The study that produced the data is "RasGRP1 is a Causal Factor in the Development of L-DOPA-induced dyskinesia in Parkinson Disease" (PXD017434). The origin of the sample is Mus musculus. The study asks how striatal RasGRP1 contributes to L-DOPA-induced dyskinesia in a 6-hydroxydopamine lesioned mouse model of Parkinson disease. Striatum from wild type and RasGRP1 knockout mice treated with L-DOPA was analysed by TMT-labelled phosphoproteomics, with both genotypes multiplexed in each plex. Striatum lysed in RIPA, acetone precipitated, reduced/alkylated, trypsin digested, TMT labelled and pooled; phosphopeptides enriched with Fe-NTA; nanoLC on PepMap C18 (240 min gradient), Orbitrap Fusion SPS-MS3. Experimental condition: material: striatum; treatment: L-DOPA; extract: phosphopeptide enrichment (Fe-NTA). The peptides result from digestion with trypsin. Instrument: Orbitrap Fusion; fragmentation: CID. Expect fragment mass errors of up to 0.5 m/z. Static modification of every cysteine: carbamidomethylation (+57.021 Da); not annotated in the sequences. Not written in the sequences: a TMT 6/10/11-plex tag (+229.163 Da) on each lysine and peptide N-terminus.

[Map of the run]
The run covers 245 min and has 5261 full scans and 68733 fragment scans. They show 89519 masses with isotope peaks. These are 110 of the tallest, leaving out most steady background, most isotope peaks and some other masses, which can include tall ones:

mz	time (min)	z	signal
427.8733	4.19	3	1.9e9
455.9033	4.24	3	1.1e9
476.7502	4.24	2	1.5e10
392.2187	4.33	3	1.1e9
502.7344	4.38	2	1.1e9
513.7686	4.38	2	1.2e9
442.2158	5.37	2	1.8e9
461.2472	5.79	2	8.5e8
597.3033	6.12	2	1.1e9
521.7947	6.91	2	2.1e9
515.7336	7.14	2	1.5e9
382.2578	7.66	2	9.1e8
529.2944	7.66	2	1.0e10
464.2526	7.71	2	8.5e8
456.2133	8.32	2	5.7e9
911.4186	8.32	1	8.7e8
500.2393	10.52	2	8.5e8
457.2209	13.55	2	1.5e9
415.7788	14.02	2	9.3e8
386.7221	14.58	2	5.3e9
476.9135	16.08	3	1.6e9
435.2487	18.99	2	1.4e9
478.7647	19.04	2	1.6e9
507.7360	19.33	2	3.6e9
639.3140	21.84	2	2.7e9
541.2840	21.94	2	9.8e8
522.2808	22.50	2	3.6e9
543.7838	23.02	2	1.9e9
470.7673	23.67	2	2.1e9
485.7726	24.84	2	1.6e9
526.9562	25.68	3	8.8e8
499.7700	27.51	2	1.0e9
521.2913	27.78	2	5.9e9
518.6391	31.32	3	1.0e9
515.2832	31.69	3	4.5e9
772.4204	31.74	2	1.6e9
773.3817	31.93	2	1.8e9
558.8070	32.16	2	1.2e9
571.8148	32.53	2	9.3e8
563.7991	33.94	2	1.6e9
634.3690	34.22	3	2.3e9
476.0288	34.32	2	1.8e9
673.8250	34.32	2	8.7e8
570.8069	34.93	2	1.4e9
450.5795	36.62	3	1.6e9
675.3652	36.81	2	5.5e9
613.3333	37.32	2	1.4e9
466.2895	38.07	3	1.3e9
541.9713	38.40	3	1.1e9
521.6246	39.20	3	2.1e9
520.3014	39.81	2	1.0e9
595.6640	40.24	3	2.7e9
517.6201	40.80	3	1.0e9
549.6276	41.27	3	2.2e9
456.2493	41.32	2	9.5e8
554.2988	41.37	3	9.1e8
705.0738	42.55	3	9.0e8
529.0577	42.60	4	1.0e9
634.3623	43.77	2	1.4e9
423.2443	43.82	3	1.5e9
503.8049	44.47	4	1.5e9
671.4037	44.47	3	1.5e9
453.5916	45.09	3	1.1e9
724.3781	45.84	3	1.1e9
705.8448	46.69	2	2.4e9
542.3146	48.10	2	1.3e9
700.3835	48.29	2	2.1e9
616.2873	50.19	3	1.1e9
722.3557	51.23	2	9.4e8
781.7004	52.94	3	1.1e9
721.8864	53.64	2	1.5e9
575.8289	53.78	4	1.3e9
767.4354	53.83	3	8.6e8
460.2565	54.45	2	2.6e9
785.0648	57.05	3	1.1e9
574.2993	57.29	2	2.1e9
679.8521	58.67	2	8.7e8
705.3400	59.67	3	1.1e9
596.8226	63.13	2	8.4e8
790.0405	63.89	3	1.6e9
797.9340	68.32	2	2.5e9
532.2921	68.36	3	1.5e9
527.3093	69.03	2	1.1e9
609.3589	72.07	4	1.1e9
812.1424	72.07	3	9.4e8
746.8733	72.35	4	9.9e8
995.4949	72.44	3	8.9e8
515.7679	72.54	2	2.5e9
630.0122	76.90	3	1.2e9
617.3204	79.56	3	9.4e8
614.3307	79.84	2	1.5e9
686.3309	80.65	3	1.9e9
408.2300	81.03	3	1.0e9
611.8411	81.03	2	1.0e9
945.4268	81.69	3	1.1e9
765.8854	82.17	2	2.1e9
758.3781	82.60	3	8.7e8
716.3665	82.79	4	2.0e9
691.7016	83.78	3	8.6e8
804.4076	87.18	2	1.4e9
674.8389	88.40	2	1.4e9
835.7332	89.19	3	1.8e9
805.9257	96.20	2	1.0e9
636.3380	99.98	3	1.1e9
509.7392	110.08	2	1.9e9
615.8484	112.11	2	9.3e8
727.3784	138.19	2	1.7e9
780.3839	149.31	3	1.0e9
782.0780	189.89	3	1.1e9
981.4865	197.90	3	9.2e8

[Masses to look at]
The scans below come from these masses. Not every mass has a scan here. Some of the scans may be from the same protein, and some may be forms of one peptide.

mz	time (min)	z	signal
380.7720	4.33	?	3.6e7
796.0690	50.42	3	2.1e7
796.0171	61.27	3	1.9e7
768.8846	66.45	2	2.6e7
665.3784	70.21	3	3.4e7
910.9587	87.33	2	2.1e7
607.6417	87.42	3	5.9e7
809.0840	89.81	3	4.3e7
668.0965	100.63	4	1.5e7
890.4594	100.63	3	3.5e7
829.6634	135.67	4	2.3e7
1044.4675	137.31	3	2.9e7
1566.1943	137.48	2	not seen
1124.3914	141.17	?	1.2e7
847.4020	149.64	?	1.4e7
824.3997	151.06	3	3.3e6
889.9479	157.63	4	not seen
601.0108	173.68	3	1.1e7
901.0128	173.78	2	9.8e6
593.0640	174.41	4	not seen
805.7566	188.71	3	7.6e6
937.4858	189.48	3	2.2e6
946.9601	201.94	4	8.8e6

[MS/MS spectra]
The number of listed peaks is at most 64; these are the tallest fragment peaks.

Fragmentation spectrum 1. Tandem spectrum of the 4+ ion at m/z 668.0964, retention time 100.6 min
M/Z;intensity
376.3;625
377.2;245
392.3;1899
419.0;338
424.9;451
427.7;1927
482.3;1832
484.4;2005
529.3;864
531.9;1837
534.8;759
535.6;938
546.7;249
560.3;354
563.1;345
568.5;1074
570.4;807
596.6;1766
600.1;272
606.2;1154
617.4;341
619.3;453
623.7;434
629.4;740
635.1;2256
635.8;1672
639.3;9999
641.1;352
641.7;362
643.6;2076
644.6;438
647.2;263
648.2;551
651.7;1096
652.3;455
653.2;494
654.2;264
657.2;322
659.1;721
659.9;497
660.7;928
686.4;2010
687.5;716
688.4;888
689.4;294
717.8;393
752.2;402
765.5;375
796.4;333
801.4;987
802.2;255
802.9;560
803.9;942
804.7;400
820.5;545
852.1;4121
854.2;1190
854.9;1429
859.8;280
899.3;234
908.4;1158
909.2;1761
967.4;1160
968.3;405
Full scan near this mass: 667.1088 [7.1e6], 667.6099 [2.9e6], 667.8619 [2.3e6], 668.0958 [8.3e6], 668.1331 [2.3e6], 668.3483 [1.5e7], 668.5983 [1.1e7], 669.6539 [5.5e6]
Identified fragments: 376.3 is y1; 482.3 is y4^2; 531.9 is y5^2; 596.6 is y6^2; 801.4 is y9^2; 852.1 is y10^2; 568.5 is y10^3; 908.4 is y11^2; 606.2 is y11^3; 686.4 is b5; 967.4 is b8; 802.9 is y10-H3PO4^2; 854.2 is b14^2 or b7; 643.6 is precursor-H3PO4^4; 687.5 is b5 isotope; 968.3 is b8 isotope
Candidates, best first:
1. GGIDNPAITS[+79.9663]DQEVDDKK, good
From: Rho GTPase-activating protein 5 (Arhgap5, P97393)

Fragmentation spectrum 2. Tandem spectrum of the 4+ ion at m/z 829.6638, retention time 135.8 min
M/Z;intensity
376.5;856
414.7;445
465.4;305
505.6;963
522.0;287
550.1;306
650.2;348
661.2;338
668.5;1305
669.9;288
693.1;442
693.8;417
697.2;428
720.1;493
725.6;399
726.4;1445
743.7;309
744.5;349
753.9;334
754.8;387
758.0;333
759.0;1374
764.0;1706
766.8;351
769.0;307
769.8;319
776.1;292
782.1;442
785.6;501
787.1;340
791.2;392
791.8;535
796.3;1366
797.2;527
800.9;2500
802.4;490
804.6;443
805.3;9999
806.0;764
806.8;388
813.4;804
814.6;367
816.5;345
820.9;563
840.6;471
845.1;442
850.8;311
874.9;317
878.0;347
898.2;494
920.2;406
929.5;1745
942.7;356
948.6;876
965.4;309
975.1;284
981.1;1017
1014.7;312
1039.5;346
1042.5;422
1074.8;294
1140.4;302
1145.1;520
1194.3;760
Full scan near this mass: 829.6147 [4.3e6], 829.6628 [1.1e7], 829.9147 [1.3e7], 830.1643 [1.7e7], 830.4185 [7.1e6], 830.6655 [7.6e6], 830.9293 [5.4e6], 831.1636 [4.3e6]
Identified fragments: 376.5 is y1; 505.6 is y2; 668.5 is y3; 929.5 is y5; 942.7 is y13^2; 759.0 is b18^3; 1194.3 is b19^2; 981.1 is b23^3; 1039.5 is b17-H3PO4^2; 764.0 is b19-H3PO4^3; 948.6 is b23-H3PO4^3; 805.3 is precursor-H3PO4^4
Candidates, best first:
1. LPVSSSTS[+79.9663]NLHVDREQDVITCYEK, speculative
2. LPVS[+79.9663]SSTSNLHVDREQDVITCYEK, speculative
3. LPVSS[+79.9663]STSNLHVDREQDVITCYEK, speculative
4. LPVSSS[+79.9663]TSNLHVDREQDVITCYEK, speculative
From: Tetratricopeptide repeat protein 7B (Ttc7b, E9Q6P5)

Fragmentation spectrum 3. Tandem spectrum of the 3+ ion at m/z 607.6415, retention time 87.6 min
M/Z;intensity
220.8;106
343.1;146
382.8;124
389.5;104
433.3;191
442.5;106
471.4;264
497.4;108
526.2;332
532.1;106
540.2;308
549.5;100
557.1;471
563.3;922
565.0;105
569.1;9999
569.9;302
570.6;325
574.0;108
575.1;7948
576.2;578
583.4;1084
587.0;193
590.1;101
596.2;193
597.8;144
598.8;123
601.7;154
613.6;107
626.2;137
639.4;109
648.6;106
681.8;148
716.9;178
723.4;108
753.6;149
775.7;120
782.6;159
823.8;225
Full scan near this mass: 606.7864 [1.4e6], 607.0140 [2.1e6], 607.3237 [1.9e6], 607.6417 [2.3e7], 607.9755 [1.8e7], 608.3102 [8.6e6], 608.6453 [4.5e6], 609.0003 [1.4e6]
Identified fragments: 526.2 is y4; 471.4 is y8^2; 823.8 is b13^2; 575.1 is precursor-H3PO4^3
Candidates, best first:
1. LPVSS[+79.9663]STSNLHVDR, tentative
2. LPVSSS[+79.9663]TSNLHVDR, tentative
3. LPVS[+79.9663]SSTSNLHVDR, speculative
4. LPVSSSTS[+79.9663]NLHVDR, speculative
From: Tetratricopeptide repeat protein 7B (Ttc7b, E9Q6P5)

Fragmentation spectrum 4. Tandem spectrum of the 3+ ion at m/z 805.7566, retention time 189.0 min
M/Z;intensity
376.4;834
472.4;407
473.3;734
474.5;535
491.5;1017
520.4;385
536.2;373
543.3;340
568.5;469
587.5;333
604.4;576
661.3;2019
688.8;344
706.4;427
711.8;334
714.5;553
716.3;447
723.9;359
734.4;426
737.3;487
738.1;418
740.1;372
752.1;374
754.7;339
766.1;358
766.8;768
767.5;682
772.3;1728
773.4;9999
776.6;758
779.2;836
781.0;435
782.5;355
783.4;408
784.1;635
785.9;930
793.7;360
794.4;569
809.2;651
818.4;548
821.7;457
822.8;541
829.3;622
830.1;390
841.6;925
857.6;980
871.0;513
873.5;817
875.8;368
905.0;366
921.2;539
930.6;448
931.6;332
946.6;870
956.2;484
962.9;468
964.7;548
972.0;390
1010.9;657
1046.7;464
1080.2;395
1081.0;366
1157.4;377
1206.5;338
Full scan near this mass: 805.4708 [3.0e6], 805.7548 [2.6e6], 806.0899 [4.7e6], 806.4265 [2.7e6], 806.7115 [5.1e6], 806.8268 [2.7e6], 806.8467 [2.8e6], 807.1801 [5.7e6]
Identified fragments: 376.4 is y1; 491.5 is y2; 873.5 is b6; 930.6 is b7; 473.3 is y2-H2O; 772.3 is b5 or y12^2; 773.4 is precursor-H3PO4^3; 931.6 is b7 isotope
Candidates, best first:
1. VQISDTGQFLGSVVS[+79.9663]PDK, fair
2. VQISDTGQFLGS[+79.9663]VVSPDK, speculative
From: Putative gag-pol protein (gag-pol, A0A346I7J8)

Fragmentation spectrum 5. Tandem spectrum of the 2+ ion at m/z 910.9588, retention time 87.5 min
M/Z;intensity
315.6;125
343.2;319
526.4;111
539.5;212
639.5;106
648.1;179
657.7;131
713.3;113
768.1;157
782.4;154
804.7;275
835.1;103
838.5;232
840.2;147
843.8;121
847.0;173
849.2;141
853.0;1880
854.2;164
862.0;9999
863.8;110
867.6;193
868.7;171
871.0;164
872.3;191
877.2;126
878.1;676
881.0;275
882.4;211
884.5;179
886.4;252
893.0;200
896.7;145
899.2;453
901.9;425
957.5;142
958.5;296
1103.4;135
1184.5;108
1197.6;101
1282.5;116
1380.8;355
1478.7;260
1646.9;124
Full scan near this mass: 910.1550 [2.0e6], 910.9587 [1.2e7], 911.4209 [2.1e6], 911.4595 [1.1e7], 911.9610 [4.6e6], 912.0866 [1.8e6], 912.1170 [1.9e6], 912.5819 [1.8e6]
Identified fragments: 526.4 is y4; 639.5 is y5; 1478.7 is y13; 343.2 is b1; 539.5 is b3; 1646.9 is b13; 1380.8 is y13-H3PO4; 1197.6 is b10-H3PO4; 862.0 is precursor-H3PO4^2
Candidates, best first:
1. LPVSSSTS[+79.9663]NLHVDR, tentative
2. LPVSSS[+79.9663]TSNLHVDR, speculative
3. LPVSSST[+79.9663]SNLHVDR, speculative
From: Tetratricopeptide repeat protein 7B (Ttc7b, E9Q6P5)

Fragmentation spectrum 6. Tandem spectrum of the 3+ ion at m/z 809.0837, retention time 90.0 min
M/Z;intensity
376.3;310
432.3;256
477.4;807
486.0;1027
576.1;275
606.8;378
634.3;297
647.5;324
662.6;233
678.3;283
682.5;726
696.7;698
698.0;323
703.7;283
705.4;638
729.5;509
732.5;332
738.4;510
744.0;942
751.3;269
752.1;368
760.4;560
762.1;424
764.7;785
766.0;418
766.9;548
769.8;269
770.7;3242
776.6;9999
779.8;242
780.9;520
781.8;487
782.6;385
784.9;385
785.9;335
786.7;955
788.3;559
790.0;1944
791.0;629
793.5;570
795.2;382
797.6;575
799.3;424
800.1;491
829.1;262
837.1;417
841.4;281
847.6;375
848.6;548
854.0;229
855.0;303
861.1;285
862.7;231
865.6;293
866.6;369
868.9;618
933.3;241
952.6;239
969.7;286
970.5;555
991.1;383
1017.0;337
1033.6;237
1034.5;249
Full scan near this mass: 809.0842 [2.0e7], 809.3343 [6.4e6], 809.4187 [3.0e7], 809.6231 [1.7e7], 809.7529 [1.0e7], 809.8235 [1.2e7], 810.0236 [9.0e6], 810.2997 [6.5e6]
Identified fragments: 376.3 is y1; 477.4 is y2; 847.6 is y6; 1033.6 is y8; 790.0 is b12^2; 970.5 is b7-H3PO4; 486.0 is b7-H3PO4^2
Candidates, best first:
1. SEDRPSS[+79.9663]PQVSVAAVETK, fair
2. SEDRPS[+79.9663]SPQVSVAAVETK, speculative
From: TP53-binding protein 1 (Tp53bp1, P70399)

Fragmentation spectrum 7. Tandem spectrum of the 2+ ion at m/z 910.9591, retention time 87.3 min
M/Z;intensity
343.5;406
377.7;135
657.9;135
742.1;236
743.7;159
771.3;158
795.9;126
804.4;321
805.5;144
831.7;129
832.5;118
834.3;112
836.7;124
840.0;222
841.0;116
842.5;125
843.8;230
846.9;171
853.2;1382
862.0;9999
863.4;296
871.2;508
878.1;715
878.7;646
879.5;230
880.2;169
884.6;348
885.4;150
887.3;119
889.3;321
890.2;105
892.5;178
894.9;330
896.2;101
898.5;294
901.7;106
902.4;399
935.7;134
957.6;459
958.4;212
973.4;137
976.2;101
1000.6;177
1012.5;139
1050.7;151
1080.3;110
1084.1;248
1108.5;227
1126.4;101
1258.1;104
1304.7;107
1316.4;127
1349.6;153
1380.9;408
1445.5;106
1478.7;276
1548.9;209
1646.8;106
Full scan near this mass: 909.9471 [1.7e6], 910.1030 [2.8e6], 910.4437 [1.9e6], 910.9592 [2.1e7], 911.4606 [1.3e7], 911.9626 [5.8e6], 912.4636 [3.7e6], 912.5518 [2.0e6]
Identified fragments: 1108.5 is y9; 1478.7 is y13; 343.5 is b1; 1380.9 is y13-H3PO4; 884.6 is b7-NH3; 1548.9 is b13-H3PO4; 862.0 is precursor-H3PO4^2; 885.4 is b7-NH3 isotope
Candidates, best first:
1. LPVSSSTS[+79.9663]NLHVDR, tentative
2. LPVSSS[+79.9663]TSNLHVDR, speculative
3. LPVS[+79.9663]SSTSNLHVDR, speculative
4. LPVSS[+79.9663]STSNLHVDR, speculative
From: Tetratricopeptide repeat protein 7B (Ttc7b, E9Q6P5)

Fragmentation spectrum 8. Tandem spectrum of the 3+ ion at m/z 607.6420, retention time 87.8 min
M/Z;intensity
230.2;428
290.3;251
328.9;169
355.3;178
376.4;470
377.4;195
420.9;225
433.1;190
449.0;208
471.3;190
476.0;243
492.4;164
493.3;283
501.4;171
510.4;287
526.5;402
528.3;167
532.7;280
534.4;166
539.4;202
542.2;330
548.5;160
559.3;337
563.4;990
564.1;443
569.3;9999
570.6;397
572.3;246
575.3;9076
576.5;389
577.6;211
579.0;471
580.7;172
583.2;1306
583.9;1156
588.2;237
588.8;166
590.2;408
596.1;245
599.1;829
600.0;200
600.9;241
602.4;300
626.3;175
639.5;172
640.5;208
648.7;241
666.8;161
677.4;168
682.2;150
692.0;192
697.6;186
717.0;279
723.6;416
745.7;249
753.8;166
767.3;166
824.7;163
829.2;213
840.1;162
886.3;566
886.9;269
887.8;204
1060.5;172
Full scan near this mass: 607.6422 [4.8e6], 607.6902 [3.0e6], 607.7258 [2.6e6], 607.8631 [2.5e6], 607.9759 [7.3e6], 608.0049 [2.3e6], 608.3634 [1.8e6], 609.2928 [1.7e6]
Identified fragments: 290.3 is y2; 420.9 is y7^2; 539.4 is b3; 717.0 is b11^2; 583.2 is b9-H2O^2 or b9-NH3^2; 575.3 is precursor-H3PO4^3
Candidates, best first:
1. LPVSS[+79.9663]STSNLHVDR, tentative
2. LPVSSS[+79.9663]TSNLHVDR, speculative
3. LPVS[+79.9663]SSTSNLHVDR, speculative
From: Tetratricopeptide repeat protein 7B (Ttc7b, E9Q6P5)

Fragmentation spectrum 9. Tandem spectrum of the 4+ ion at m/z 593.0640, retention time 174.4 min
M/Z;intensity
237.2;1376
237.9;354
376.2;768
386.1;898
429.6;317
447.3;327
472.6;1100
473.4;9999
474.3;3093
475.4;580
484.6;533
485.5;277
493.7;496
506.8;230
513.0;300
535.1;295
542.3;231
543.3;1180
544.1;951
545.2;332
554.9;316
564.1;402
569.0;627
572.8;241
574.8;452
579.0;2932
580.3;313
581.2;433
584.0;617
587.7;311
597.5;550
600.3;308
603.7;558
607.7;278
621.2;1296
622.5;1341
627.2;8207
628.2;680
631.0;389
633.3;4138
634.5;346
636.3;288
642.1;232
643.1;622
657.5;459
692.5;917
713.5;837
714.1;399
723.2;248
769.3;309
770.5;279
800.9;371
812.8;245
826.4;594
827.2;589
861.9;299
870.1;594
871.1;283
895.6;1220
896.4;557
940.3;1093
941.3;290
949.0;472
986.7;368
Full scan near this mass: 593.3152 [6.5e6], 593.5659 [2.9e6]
Identified fragments: 376.2 is y1; 473.4 is y2; 237.2 is y2^2; 692.5 is y11^2; 543.3 is b8^2; 579.0 is b9^2; 622.5 is b10^2; 713.5 is b12-H3PO4^2; 474.3 is y2 isotope
Candidates, best first:
1. VEQALSEVASS[+79.9663]LQSSAPK, fair
2. VEQALSEVASSLQS[+79.9663]SAPK, speculative
3. VEQALSEVAS[+79.9663]SLQSSAPK, speculative
From: Tetratricopeptide repeat protein 7B (Ttc7b, E9Q6P5)

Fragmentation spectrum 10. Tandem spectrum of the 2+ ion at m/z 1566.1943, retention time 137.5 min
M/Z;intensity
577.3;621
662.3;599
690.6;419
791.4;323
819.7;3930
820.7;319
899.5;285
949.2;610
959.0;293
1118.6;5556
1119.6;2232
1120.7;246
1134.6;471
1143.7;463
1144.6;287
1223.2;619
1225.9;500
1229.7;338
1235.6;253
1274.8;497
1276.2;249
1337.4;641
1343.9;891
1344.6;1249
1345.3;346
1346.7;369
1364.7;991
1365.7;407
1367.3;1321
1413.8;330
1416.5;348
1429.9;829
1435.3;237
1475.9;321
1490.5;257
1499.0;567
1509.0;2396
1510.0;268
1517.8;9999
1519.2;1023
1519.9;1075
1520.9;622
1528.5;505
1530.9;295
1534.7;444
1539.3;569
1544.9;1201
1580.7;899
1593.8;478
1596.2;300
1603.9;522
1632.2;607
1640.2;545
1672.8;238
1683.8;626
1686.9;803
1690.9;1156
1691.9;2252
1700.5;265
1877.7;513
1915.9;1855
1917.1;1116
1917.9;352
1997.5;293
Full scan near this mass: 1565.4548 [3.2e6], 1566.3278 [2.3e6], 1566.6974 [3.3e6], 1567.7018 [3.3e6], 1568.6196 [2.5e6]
Identified fragments: 662.3 is y5; 1134.6 is y10; 1235.6 is y11; 1364.7 is y12; 1593.8 is y14; 1690.9 is y15; 1416.5 is y25^2; 577.3 is b3; 690.6 is b4; 819.7 is b5; 1118.6 is b8; 1274.8 is b10; 1346.7 is y12-H2O; 1672.8 is y15-H2O; 1915.9 is y18-H3PO4; 1367.3 is y25-H3PO4^2; 1343.9 is b11-H3PO4; 1413.8 is a11; 820.7 is b5 isotope; 1119.6 is b8 isotope; 1365.7 is y12 isotope; 1917.1 is y18-H3PO4 isotope
Candidates, best first:
1. ALYLEPSDGVS[+79.9663]PTQETGEAQSQDDER, good
From: Myotubularin-related protein 5 (Sbf1, Q6ZPE2)

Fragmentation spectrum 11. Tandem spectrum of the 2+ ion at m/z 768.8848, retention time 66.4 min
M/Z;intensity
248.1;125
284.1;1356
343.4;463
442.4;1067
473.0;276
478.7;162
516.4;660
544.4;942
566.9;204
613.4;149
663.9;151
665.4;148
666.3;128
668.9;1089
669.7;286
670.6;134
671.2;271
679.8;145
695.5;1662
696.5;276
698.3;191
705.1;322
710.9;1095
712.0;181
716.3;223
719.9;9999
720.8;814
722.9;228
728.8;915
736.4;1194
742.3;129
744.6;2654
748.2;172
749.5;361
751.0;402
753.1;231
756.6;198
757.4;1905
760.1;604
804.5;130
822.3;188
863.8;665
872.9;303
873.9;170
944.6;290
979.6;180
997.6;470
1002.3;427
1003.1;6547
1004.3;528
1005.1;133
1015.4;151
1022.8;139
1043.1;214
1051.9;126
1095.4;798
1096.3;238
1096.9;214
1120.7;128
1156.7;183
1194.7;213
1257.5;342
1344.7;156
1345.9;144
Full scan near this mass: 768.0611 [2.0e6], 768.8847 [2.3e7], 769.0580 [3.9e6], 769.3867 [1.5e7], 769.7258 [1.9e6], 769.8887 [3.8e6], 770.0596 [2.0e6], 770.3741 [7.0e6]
Identified fragments: 744.6 is y7; 1095.4 is y10; 1194.7 is y11; 343.4 is b1; 442.4 is b2; 997.6 is y10-H3PO4; 695.5 is b5-H3PO4; 1022.8 is b8-H3PO4; 719.9 is precursor-H3PO4^2; 760.1 is precursor-H2O^2; 696.5 is b5-H3PO4 isotope; 1096.3 is y10 isotope
Candidates, best first:
1. IVPSS[+79.9663]PTEQGGR, speculative
2. IVPS[+79.9663]SPTEQGGR, speculative
From: TP53-binding protein 1 (Tp53bp1, P70399), if the peptide is right

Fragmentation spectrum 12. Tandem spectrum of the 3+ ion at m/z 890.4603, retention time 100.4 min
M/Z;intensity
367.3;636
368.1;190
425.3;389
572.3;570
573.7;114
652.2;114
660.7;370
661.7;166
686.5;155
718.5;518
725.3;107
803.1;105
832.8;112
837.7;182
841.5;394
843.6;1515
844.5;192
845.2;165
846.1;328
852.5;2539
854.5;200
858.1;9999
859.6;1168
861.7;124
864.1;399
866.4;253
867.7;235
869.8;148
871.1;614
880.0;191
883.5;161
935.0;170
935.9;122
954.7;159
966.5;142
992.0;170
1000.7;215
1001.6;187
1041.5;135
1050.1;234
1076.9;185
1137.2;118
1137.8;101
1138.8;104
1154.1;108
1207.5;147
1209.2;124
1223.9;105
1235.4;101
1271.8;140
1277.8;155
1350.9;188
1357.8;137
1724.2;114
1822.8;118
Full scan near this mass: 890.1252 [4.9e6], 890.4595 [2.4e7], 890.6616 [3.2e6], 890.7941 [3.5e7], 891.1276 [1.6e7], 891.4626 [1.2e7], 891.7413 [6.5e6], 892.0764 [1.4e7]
Identified fragments: 367.3 is y2^2; 660.7 is y7^2; 572.3 is b4; 854.5 is b7; 859.6 is y11-H3PO4^2; 1000.7 is y14-H3PO4^2; 858.1 is precursor-H3PO4^3
Candidates, best first:
1. GGIDNPAIT[+79.9663]SDQEVDDKK, tentative
2. GGIDNPAITS[+79.9663]DQEVDDKK, tentative
From: Rho GTPase-activating protein 5 (Arhgap5, P97393)

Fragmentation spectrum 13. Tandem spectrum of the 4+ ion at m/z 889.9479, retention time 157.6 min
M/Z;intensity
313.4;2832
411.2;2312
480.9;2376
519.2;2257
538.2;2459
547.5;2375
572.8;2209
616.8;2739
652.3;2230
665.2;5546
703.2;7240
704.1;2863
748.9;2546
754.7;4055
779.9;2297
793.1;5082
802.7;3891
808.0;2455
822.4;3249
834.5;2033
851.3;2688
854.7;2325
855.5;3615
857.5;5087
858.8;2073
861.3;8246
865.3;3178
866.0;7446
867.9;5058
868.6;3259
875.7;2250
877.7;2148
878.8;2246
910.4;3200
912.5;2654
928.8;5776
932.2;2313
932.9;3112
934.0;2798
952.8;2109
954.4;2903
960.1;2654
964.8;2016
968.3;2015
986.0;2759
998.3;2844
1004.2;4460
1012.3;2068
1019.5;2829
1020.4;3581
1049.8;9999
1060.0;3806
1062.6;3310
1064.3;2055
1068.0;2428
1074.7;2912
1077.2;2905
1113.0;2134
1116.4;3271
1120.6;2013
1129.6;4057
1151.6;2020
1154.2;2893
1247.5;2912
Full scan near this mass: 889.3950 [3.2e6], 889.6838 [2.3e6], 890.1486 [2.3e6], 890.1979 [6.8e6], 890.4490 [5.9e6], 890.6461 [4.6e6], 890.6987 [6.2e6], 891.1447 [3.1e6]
Identified fragments: 867.9 is y12^2; 932.9 is y13^2; 1062.6 is y15^2; 964.8 is y21^3; 1049.8 is y24^3; 411.2 is b1; 912.5 is b13^2; 1020.4 is b15^2; 1077.2 is b16^2; 1068.0 is b16-H2O^2; 1154.2 is b18-H2O^2; 703.2 is y9^2 or y4; 865.3 is precursor-H3PO4^4
Candidates, best first:
1. T[+79.9663]PTGNVWMTHEEMESLTAATKPETK, fair
2. TPTGNVWMT[+79.9663]HEEMESLTAATKPETK, speculative
3. TPT[+79.9663]GNVWMTHEEMESLTAATKPETK, speculative
From: Liprin-alpha-3 (Ppfia3, P60469)

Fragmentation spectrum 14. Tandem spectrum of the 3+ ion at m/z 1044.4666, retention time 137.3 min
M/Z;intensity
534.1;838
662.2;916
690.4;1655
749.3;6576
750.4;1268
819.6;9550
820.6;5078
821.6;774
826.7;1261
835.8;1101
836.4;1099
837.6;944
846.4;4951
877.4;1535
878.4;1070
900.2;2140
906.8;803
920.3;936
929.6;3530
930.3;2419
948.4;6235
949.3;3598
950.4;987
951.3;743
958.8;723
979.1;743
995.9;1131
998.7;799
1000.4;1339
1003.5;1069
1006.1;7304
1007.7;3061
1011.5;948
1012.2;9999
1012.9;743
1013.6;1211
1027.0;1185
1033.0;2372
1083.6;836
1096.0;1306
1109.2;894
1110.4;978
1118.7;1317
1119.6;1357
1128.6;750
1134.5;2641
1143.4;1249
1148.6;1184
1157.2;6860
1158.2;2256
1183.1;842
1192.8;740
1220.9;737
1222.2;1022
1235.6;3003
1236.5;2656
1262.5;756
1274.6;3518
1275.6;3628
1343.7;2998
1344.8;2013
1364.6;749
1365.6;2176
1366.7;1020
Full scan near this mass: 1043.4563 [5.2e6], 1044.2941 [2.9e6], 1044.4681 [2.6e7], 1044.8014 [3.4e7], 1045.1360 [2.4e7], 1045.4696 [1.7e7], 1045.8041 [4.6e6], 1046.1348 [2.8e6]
The same neutral mass as scan 10, at another charge and at about the same time. Shared peaks include that scan's b4, b5, b8, b10, y5, y10, y11 and y12.
Identified fragments: 534.1 is y4; 662.2 is y5; 749.3 is y6; 877.4 is y7; 948.4 is y8; 1134.5 is y10; 1235.6 is y11; 1364.6 is y12; 929.6 is y16^2; 1007.7 is y18^2; 1157.2 is y21^2; 690.4 is b4; 819.6 is b5; 1003.5 is b7; 1118.7 is b8; 1274.6 is b10; 958.8 is y18-H3PO4^2; 998.7 is y18-H2O^2; 1343.7 is b11-H3PO4; 900.2 is b15-H3PO4^2; 1083.6 is b18-H2O^2; 1183.1 is b20-H2O^2; 1365.6 is b24-H3PO4^2; 1012.2 is precursor-H3PO4^3; 750.4 is y6 isotope; 878.4 is y7 isotope; 949.3 is y8 isotope; 1236.5 is y11 isotope; 1344.8 is b11-H3PO4 isotope
Candidates, best first:
1. ALYLEPSDGVS[+79.9663]PTQETGEAQSQDDER, fair
2. ALYLEPSDGVSPT[+79.9663]QETGEAQSQDDER, speculative
From: Myotubularin-related protein 5 (Sbf1, Q6ZPE2)

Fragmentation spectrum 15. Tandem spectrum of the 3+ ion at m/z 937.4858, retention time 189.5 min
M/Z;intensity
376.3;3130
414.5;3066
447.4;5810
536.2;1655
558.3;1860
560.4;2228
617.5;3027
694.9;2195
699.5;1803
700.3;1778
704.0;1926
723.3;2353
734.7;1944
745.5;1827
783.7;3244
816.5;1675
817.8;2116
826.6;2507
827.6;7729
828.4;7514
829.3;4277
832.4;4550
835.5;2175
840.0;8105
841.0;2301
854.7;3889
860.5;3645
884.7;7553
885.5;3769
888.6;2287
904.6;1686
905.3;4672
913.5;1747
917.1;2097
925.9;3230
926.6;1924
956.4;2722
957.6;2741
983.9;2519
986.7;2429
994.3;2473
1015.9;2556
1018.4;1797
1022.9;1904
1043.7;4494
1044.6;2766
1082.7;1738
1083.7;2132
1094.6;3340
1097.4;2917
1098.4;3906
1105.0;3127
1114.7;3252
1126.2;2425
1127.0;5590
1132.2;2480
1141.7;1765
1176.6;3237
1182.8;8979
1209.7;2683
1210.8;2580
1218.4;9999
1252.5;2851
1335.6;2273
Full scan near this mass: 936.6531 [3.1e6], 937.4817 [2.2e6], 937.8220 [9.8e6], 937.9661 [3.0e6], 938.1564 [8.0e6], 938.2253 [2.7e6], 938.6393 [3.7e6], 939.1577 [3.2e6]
Identified fragments: 376.3 is y1; 447.4 is y2; 560.4 is y3; 617.5 is y4; 827.6 is y6; 414.5 is y6^2; 1043.7 is y8; 1114.7 is y9; 745.5 is b5; 816.5 is b6; 884.7 is b15^2; 1126.2 is b20^2; 1182.8 is b21^2; 1218.4 is b22^2; 1335.6 is b11-H2O; 840.0 is b14-H2O^2; 835.5 is b15-H3PO4^2; 1044.6 is y8 isotope
Candidates, best first:
1. ESVSLAGTPS[+79.9663]DETLATDPLGLAK, tentative
2. ESVSLAGT[+79.9663]PSDETLATDPLGLAK, speculative
3. ESVSLAGTPSDET[+79.9663]LATDPLGLAK, speculative
4. ES[+79.9663]VSLAGTPSDETLATDPLGLAK, speculative
From: Liprin-alpha-3 (Ppfia3, P60469)

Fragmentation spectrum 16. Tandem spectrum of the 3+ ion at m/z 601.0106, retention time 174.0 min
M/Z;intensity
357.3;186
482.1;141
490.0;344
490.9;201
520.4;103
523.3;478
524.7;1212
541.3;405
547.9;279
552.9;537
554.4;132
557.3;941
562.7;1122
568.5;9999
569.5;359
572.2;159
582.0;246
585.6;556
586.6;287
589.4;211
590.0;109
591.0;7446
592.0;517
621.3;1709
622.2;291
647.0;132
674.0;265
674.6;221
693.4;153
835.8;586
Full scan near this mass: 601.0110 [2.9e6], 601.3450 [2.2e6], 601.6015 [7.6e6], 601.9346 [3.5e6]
Identified fragments: 621.3 is y5; 591.0 is b9^2; 523.3 is y5-H3PO4; 582.0 is b9-H2O^2; 674.0 is b11-H3PO4^2; 568.5 is precursor-H3PO4^3; 622.2 is y5 isotope
Candidates, best first:
1. IRPTGLLTVPS[+79.9663]PQI, good
From: TBC domain-containing protein kinase-like protein (Tbck, Q8BM85)

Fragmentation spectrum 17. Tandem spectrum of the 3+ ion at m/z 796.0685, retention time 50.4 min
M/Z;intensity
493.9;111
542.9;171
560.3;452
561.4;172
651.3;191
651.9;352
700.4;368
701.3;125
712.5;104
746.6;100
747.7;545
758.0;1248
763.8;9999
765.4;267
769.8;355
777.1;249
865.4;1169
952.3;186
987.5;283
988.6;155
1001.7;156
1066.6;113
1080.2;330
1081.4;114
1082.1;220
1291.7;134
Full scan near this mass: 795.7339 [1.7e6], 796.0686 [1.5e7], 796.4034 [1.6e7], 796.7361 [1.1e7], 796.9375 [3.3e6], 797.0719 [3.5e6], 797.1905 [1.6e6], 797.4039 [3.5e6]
Identified fragments: 560.3 is y3; 700.4 is y8^2; 758.0 is y9^2; 987.5 is b6; 865.4 is b11-H3PO4^2; 763.8 is precursor-H3PO4^3; 561.4 is y3 isotope; 988.6 is b6 isotope
Candidates, best first:
1. RPMEEDGEEKS[+79.9663]PSK, good
From: Interleukin enhancer-binding factor 3 (Ilf3, Q9Z1X4)

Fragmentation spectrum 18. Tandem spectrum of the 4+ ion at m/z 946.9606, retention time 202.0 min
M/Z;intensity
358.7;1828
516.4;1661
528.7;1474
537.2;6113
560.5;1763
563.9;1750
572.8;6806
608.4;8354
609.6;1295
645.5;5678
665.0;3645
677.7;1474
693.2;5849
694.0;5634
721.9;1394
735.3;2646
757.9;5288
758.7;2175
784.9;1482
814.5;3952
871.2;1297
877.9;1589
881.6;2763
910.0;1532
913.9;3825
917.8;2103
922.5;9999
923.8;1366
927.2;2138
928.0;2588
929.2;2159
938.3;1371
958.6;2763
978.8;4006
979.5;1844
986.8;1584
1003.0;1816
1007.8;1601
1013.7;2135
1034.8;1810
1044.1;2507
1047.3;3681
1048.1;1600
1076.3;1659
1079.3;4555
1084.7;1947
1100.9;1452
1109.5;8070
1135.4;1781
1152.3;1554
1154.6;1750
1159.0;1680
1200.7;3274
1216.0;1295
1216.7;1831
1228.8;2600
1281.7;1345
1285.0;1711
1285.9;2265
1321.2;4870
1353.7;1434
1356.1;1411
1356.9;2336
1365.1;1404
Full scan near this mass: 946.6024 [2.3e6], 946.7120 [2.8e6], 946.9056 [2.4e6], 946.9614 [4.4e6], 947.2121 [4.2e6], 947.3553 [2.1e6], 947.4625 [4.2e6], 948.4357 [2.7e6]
Identified fragments: 560.5 is y3; 537.2 is y7^2; 572.8 is y8^2; 608.4 is y9^2; 665.0 is y10^2; 757.9 is y12^2; 978.8 is y16^2; 1109.5 is y18^2; 1159.0 is y19^2; 1216.0 is y20^2; 877.9 is y22^3; 1365.1 is y23^2; 1047.3 is y26^3; 516.4 is b3; 645.5 is b4; 1353.7 is b10; 1079.3 is b17^2; 1228.8 is b20^2; 1285.0 is b21^2; 958.6 is b7-H3PO4; 814.5 is y13^2 or y5-NH3; 1135.4 is b18^2 or b8-H2O; 922.5 is precursor-H3PO4^4
Candidates, best first:
1. ASQEPFS[+79.9663]PAEDVMETDLLEGLAANQDRPSK via the M+1 peak, firm
From: TP53-binding protein 1 (Tp53bp1, P70399)

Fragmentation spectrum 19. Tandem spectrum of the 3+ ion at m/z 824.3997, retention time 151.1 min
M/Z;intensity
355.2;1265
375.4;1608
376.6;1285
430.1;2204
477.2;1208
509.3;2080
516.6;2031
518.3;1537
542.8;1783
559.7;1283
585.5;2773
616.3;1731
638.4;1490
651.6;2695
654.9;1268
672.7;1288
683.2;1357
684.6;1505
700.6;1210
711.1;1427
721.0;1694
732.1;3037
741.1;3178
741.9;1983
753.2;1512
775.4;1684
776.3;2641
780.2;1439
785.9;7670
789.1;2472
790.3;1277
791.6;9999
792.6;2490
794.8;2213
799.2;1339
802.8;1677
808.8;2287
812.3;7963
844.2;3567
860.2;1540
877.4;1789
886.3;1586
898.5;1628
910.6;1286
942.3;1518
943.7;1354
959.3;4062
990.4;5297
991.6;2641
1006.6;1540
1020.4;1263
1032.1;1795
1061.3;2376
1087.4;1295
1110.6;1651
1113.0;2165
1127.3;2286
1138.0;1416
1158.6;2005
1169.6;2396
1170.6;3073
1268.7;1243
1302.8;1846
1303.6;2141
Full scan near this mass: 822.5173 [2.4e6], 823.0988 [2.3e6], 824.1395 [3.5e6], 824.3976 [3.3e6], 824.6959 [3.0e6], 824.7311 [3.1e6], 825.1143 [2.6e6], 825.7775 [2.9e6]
Identified fragments: 844.2 is y8; 959.3 is y9; 741.1 is y15^2; 776.3 is b5; 877.4 is b6; 990.4 is b7; 1302.8 is b11; 700.6 is b12^2; 430.1 is y5-NH3; 942.3 is y9-NH3
Candidates, best first:
1. YSQAPTLPSGAPLDPY[+79.9663]GAGSGR, fair
2. YSQAPTLPSGAPLDPYGAGS[+79.9663]GR, speculative
From: Liprin-alpha-3 (Ppfia3, P60469)

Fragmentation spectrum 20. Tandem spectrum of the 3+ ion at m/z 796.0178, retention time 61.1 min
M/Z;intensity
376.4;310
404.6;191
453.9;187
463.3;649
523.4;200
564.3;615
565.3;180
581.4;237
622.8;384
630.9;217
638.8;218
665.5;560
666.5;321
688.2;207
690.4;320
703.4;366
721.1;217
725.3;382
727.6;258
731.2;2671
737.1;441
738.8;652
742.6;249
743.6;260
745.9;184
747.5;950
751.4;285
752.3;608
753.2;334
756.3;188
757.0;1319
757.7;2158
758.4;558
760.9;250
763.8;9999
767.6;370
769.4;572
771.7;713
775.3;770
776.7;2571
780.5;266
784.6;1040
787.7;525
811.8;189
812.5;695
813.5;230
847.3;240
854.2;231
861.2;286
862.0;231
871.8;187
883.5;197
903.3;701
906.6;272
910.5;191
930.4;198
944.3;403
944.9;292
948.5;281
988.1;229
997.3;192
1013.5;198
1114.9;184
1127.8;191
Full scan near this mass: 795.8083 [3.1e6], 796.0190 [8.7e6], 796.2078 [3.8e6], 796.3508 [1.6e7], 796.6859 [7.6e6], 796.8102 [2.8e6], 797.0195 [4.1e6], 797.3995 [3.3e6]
Identified fragments: 376.4 is y1; 463.3 is y2; 665.5 is y4; 752.3 is b10^2; 581.4 is b8-H3PO4^2; 638.8 is b9-H3PO4^2; 703.4 is b10-H3PO4^2; 738.8 is b11-H3PO4^2; 763.8 is precursor-H3PO4^3; 666.5 is y4 isotope
Candidates, best first:
1. RTHS[+79.9663]DAS[+79.9663]DDEAFTTSK, tentative
2. RT[+79.9663]HSDAS[+79.9663]DDEAFTTSK, speculative
From: Rho GTPase-activating protein 5 (Arhgap5, P97393)

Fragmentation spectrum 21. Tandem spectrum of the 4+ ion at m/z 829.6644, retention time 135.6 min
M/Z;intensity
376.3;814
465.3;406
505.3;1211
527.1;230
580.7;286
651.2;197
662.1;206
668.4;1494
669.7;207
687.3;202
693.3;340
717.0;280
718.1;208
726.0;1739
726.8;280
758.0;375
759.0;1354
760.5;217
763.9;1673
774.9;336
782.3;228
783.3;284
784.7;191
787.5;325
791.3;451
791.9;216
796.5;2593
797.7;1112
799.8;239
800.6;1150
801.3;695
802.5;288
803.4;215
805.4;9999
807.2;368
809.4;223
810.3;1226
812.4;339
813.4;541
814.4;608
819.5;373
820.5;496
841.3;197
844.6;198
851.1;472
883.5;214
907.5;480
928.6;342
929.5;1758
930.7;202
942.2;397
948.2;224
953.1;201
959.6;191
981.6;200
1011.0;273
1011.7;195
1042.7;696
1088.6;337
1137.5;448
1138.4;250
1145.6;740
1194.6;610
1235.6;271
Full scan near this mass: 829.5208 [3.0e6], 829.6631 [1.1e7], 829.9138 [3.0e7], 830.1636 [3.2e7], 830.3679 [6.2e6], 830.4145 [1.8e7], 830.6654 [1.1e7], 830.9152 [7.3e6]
Identified fragments: 376.3 is y1; 505.3 is y2; 668.4 is y3; 929.5 is y5; 1042.7 is y6; 1011.0 is y14^2; 800.6 is b6; 726.0 is b17^3; 759.0 is b18^3; 796.5 is b19^3; 810.3 is y4-H2O; 774.9 is b13-H3PO4^2; 981.6 is b16-H3PO4^2; 763.9 is b19-H3PO4^3; 805.4 is precursor-H3PO4^4; 930.7 is y5 isotope
Candidates, best first:
1. LPVSSSTS[+79.9663]NLHVDREQDVITCYEK, tentative
2. LPVSSST[+79.9663]SNLHVDREQDVITCYEK, speculative
3. LPVS[+79.9663]SSTSNLHVDREQDVITCYEK, speculative
4. LPVSS[+79.9663]STSNLHVDREQDVITCYEK, speculative
From: Tetratricopeptide repeat protein 7B (Ttc7b, E9Q6P5)

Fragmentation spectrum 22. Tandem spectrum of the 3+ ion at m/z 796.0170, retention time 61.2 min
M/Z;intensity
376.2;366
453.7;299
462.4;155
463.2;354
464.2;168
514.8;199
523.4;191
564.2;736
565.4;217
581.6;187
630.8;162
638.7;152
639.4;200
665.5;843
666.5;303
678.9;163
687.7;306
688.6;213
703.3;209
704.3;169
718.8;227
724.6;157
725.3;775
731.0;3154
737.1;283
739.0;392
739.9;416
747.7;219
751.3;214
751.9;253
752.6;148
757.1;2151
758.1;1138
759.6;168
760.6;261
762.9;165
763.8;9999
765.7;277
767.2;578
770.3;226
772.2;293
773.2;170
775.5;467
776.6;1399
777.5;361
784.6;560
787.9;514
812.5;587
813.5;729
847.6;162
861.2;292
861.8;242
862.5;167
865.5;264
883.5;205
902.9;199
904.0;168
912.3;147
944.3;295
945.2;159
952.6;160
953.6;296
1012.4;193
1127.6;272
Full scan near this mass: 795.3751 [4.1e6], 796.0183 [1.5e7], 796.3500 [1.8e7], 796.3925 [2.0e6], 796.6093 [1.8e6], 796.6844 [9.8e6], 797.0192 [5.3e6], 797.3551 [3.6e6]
Identified fragments: 376.2 is y1; 463.2 is y2; 665.5 is y4; 883.5 is y6; 1127.6 is y8; 453.7 is b5^2; 687.7 is b9^2; 787.9 is b11^2; 861.2 is b12^2; 865.5 is y6-H2O; 703.3 is b10-H3PO4^2; 739.0 is b11-H3PO4^2; 763.8 is precursor-H3PO4^3; 666.5 is y4 isotope
Candidates, best first:
1. RTHS[+79.9663]DAS[+79.9663]DDEAFTTSK, tentative
2. RT[+79.9663]HSDAS[+79.9663]DDEAFTTSK, speculative
3. RT[+79.9663]HS[+79.9663]DASDDEAFTTSK, speculative
From: Rho GTPase-activating protein 5 (Arhgap5, P97393)

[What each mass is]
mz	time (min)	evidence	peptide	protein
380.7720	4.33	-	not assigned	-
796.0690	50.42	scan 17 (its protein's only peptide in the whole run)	RPMEEDGEEKS[+79.9663]PSK	Ilf3 (rests on one peptide)
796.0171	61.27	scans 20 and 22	RTHS[+79.9663]DAS[+79.9663]DDEAFTTSK (site uncertain)	Arhgap5
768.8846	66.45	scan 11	IVPSS[+79.9663]PTEQGGR (only a guess)	Tp53bp1, if the peptide is right
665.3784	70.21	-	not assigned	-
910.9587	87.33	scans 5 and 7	LPVSSSTS[+79.9663]NLHVDR (site uncertain)	Ttc7b
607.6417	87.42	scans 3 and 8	LPVSS[+79.9663]STSNLHVDR (site uncertain)	Ttc7b
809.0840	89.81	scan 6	SEDRPSS[+79.9663]PQVSVAAVETK (site uncertain)	Tp53bp1
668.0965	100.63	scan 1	GGIDNPAITS[+79.9663]DQEVDDKK	Arhgap5
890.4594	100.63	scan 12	GGIDNPAIT[+79.9663]SDQEVDDKK (site uncertain)	Arhgap5
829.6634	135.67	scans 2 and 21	LPVSSSTS[+79.9663]NLHVDREQDVITCYEK (site uncertain)	Ttc7b
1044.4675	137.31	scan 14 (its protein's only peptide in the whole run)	ALYLEPSDGVS[+79.9663]PTQETGEAQSQDDER (site uncertain)	Sbf1 (rests on one peptide)
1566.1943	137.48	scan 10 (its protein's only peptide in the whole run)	ALYLEPSDGVS[+79.9663]PTQETGEAQSQDDER	Sbf1 (rests on one peptide)
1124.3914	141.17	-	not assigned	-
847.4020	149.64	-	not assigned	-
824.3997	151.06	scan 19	YSQAPTLPSGAPLDPY[+79.9663]GAGSGR (site uncertain)	Ppfia3
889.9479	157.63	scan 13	T[+79.9663]PTGNVWMTHEEMESLTAATKPETK (site uncertain)	Ppfia3
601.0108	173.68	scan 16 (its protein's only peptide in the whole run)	IRPTGLLTVPS[+79.9663]PQI	Tbck (rests on one peptide)
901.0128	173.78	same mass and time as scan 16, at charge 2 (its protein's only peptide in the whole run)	IRPTGLLTVPS[+79.9663]PQI	Tbck (rests on one peptide)
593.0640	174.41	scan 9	VEQALSEVASS[+79.9663]LQSSAPK (site uncertain)	Ttc7b
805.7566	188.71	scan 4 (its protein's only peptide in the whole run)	VQISDTGQFLGSVVS[+79.9663]PDK (site uncertain)	gag-pol (rests on one peptide)
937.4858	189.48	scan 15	ESVSLAGTPS[+79.9663]DETLATDPLGLAK (site uncertain)	Ppfia3
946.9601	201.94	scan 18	ASQEPFS[+79.9663]PAEDVMETDLLEGLAANQDRPSK via the M+1 peak	Tp53bp1

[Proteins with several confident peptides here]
- Scans 1, 12, 20 and 22: 2 peptides of Rho GTPase-activating protein 5 (Arhgap5, P97393). These scans cover residues 1171-1186 and 1210-1227 of its 1503 residues.
- Scans 2, 3, 5, 7, 8, 9 and 21: 3 peptides of Tetratricopeptide repeat protein 7B (Ttc7b, E9Q6P5). These scans cover residues 155-178 and 668-685 of its 843 residues.
- Scans 6 and 18: 2 peptides of TP53-binding protein 1 (Tp53bp1, P70399). These scans cover residues 262-279 and 1109-1138 of its 1969 residues. Scan 11 may belong here too.
- Scans 13, 15 and 19: 3 peptides of Liprin-alpha-3 (Ppfia3, P60469). These scans cover residues 518-539, 785-807 and 915-939 of its 1194 residues.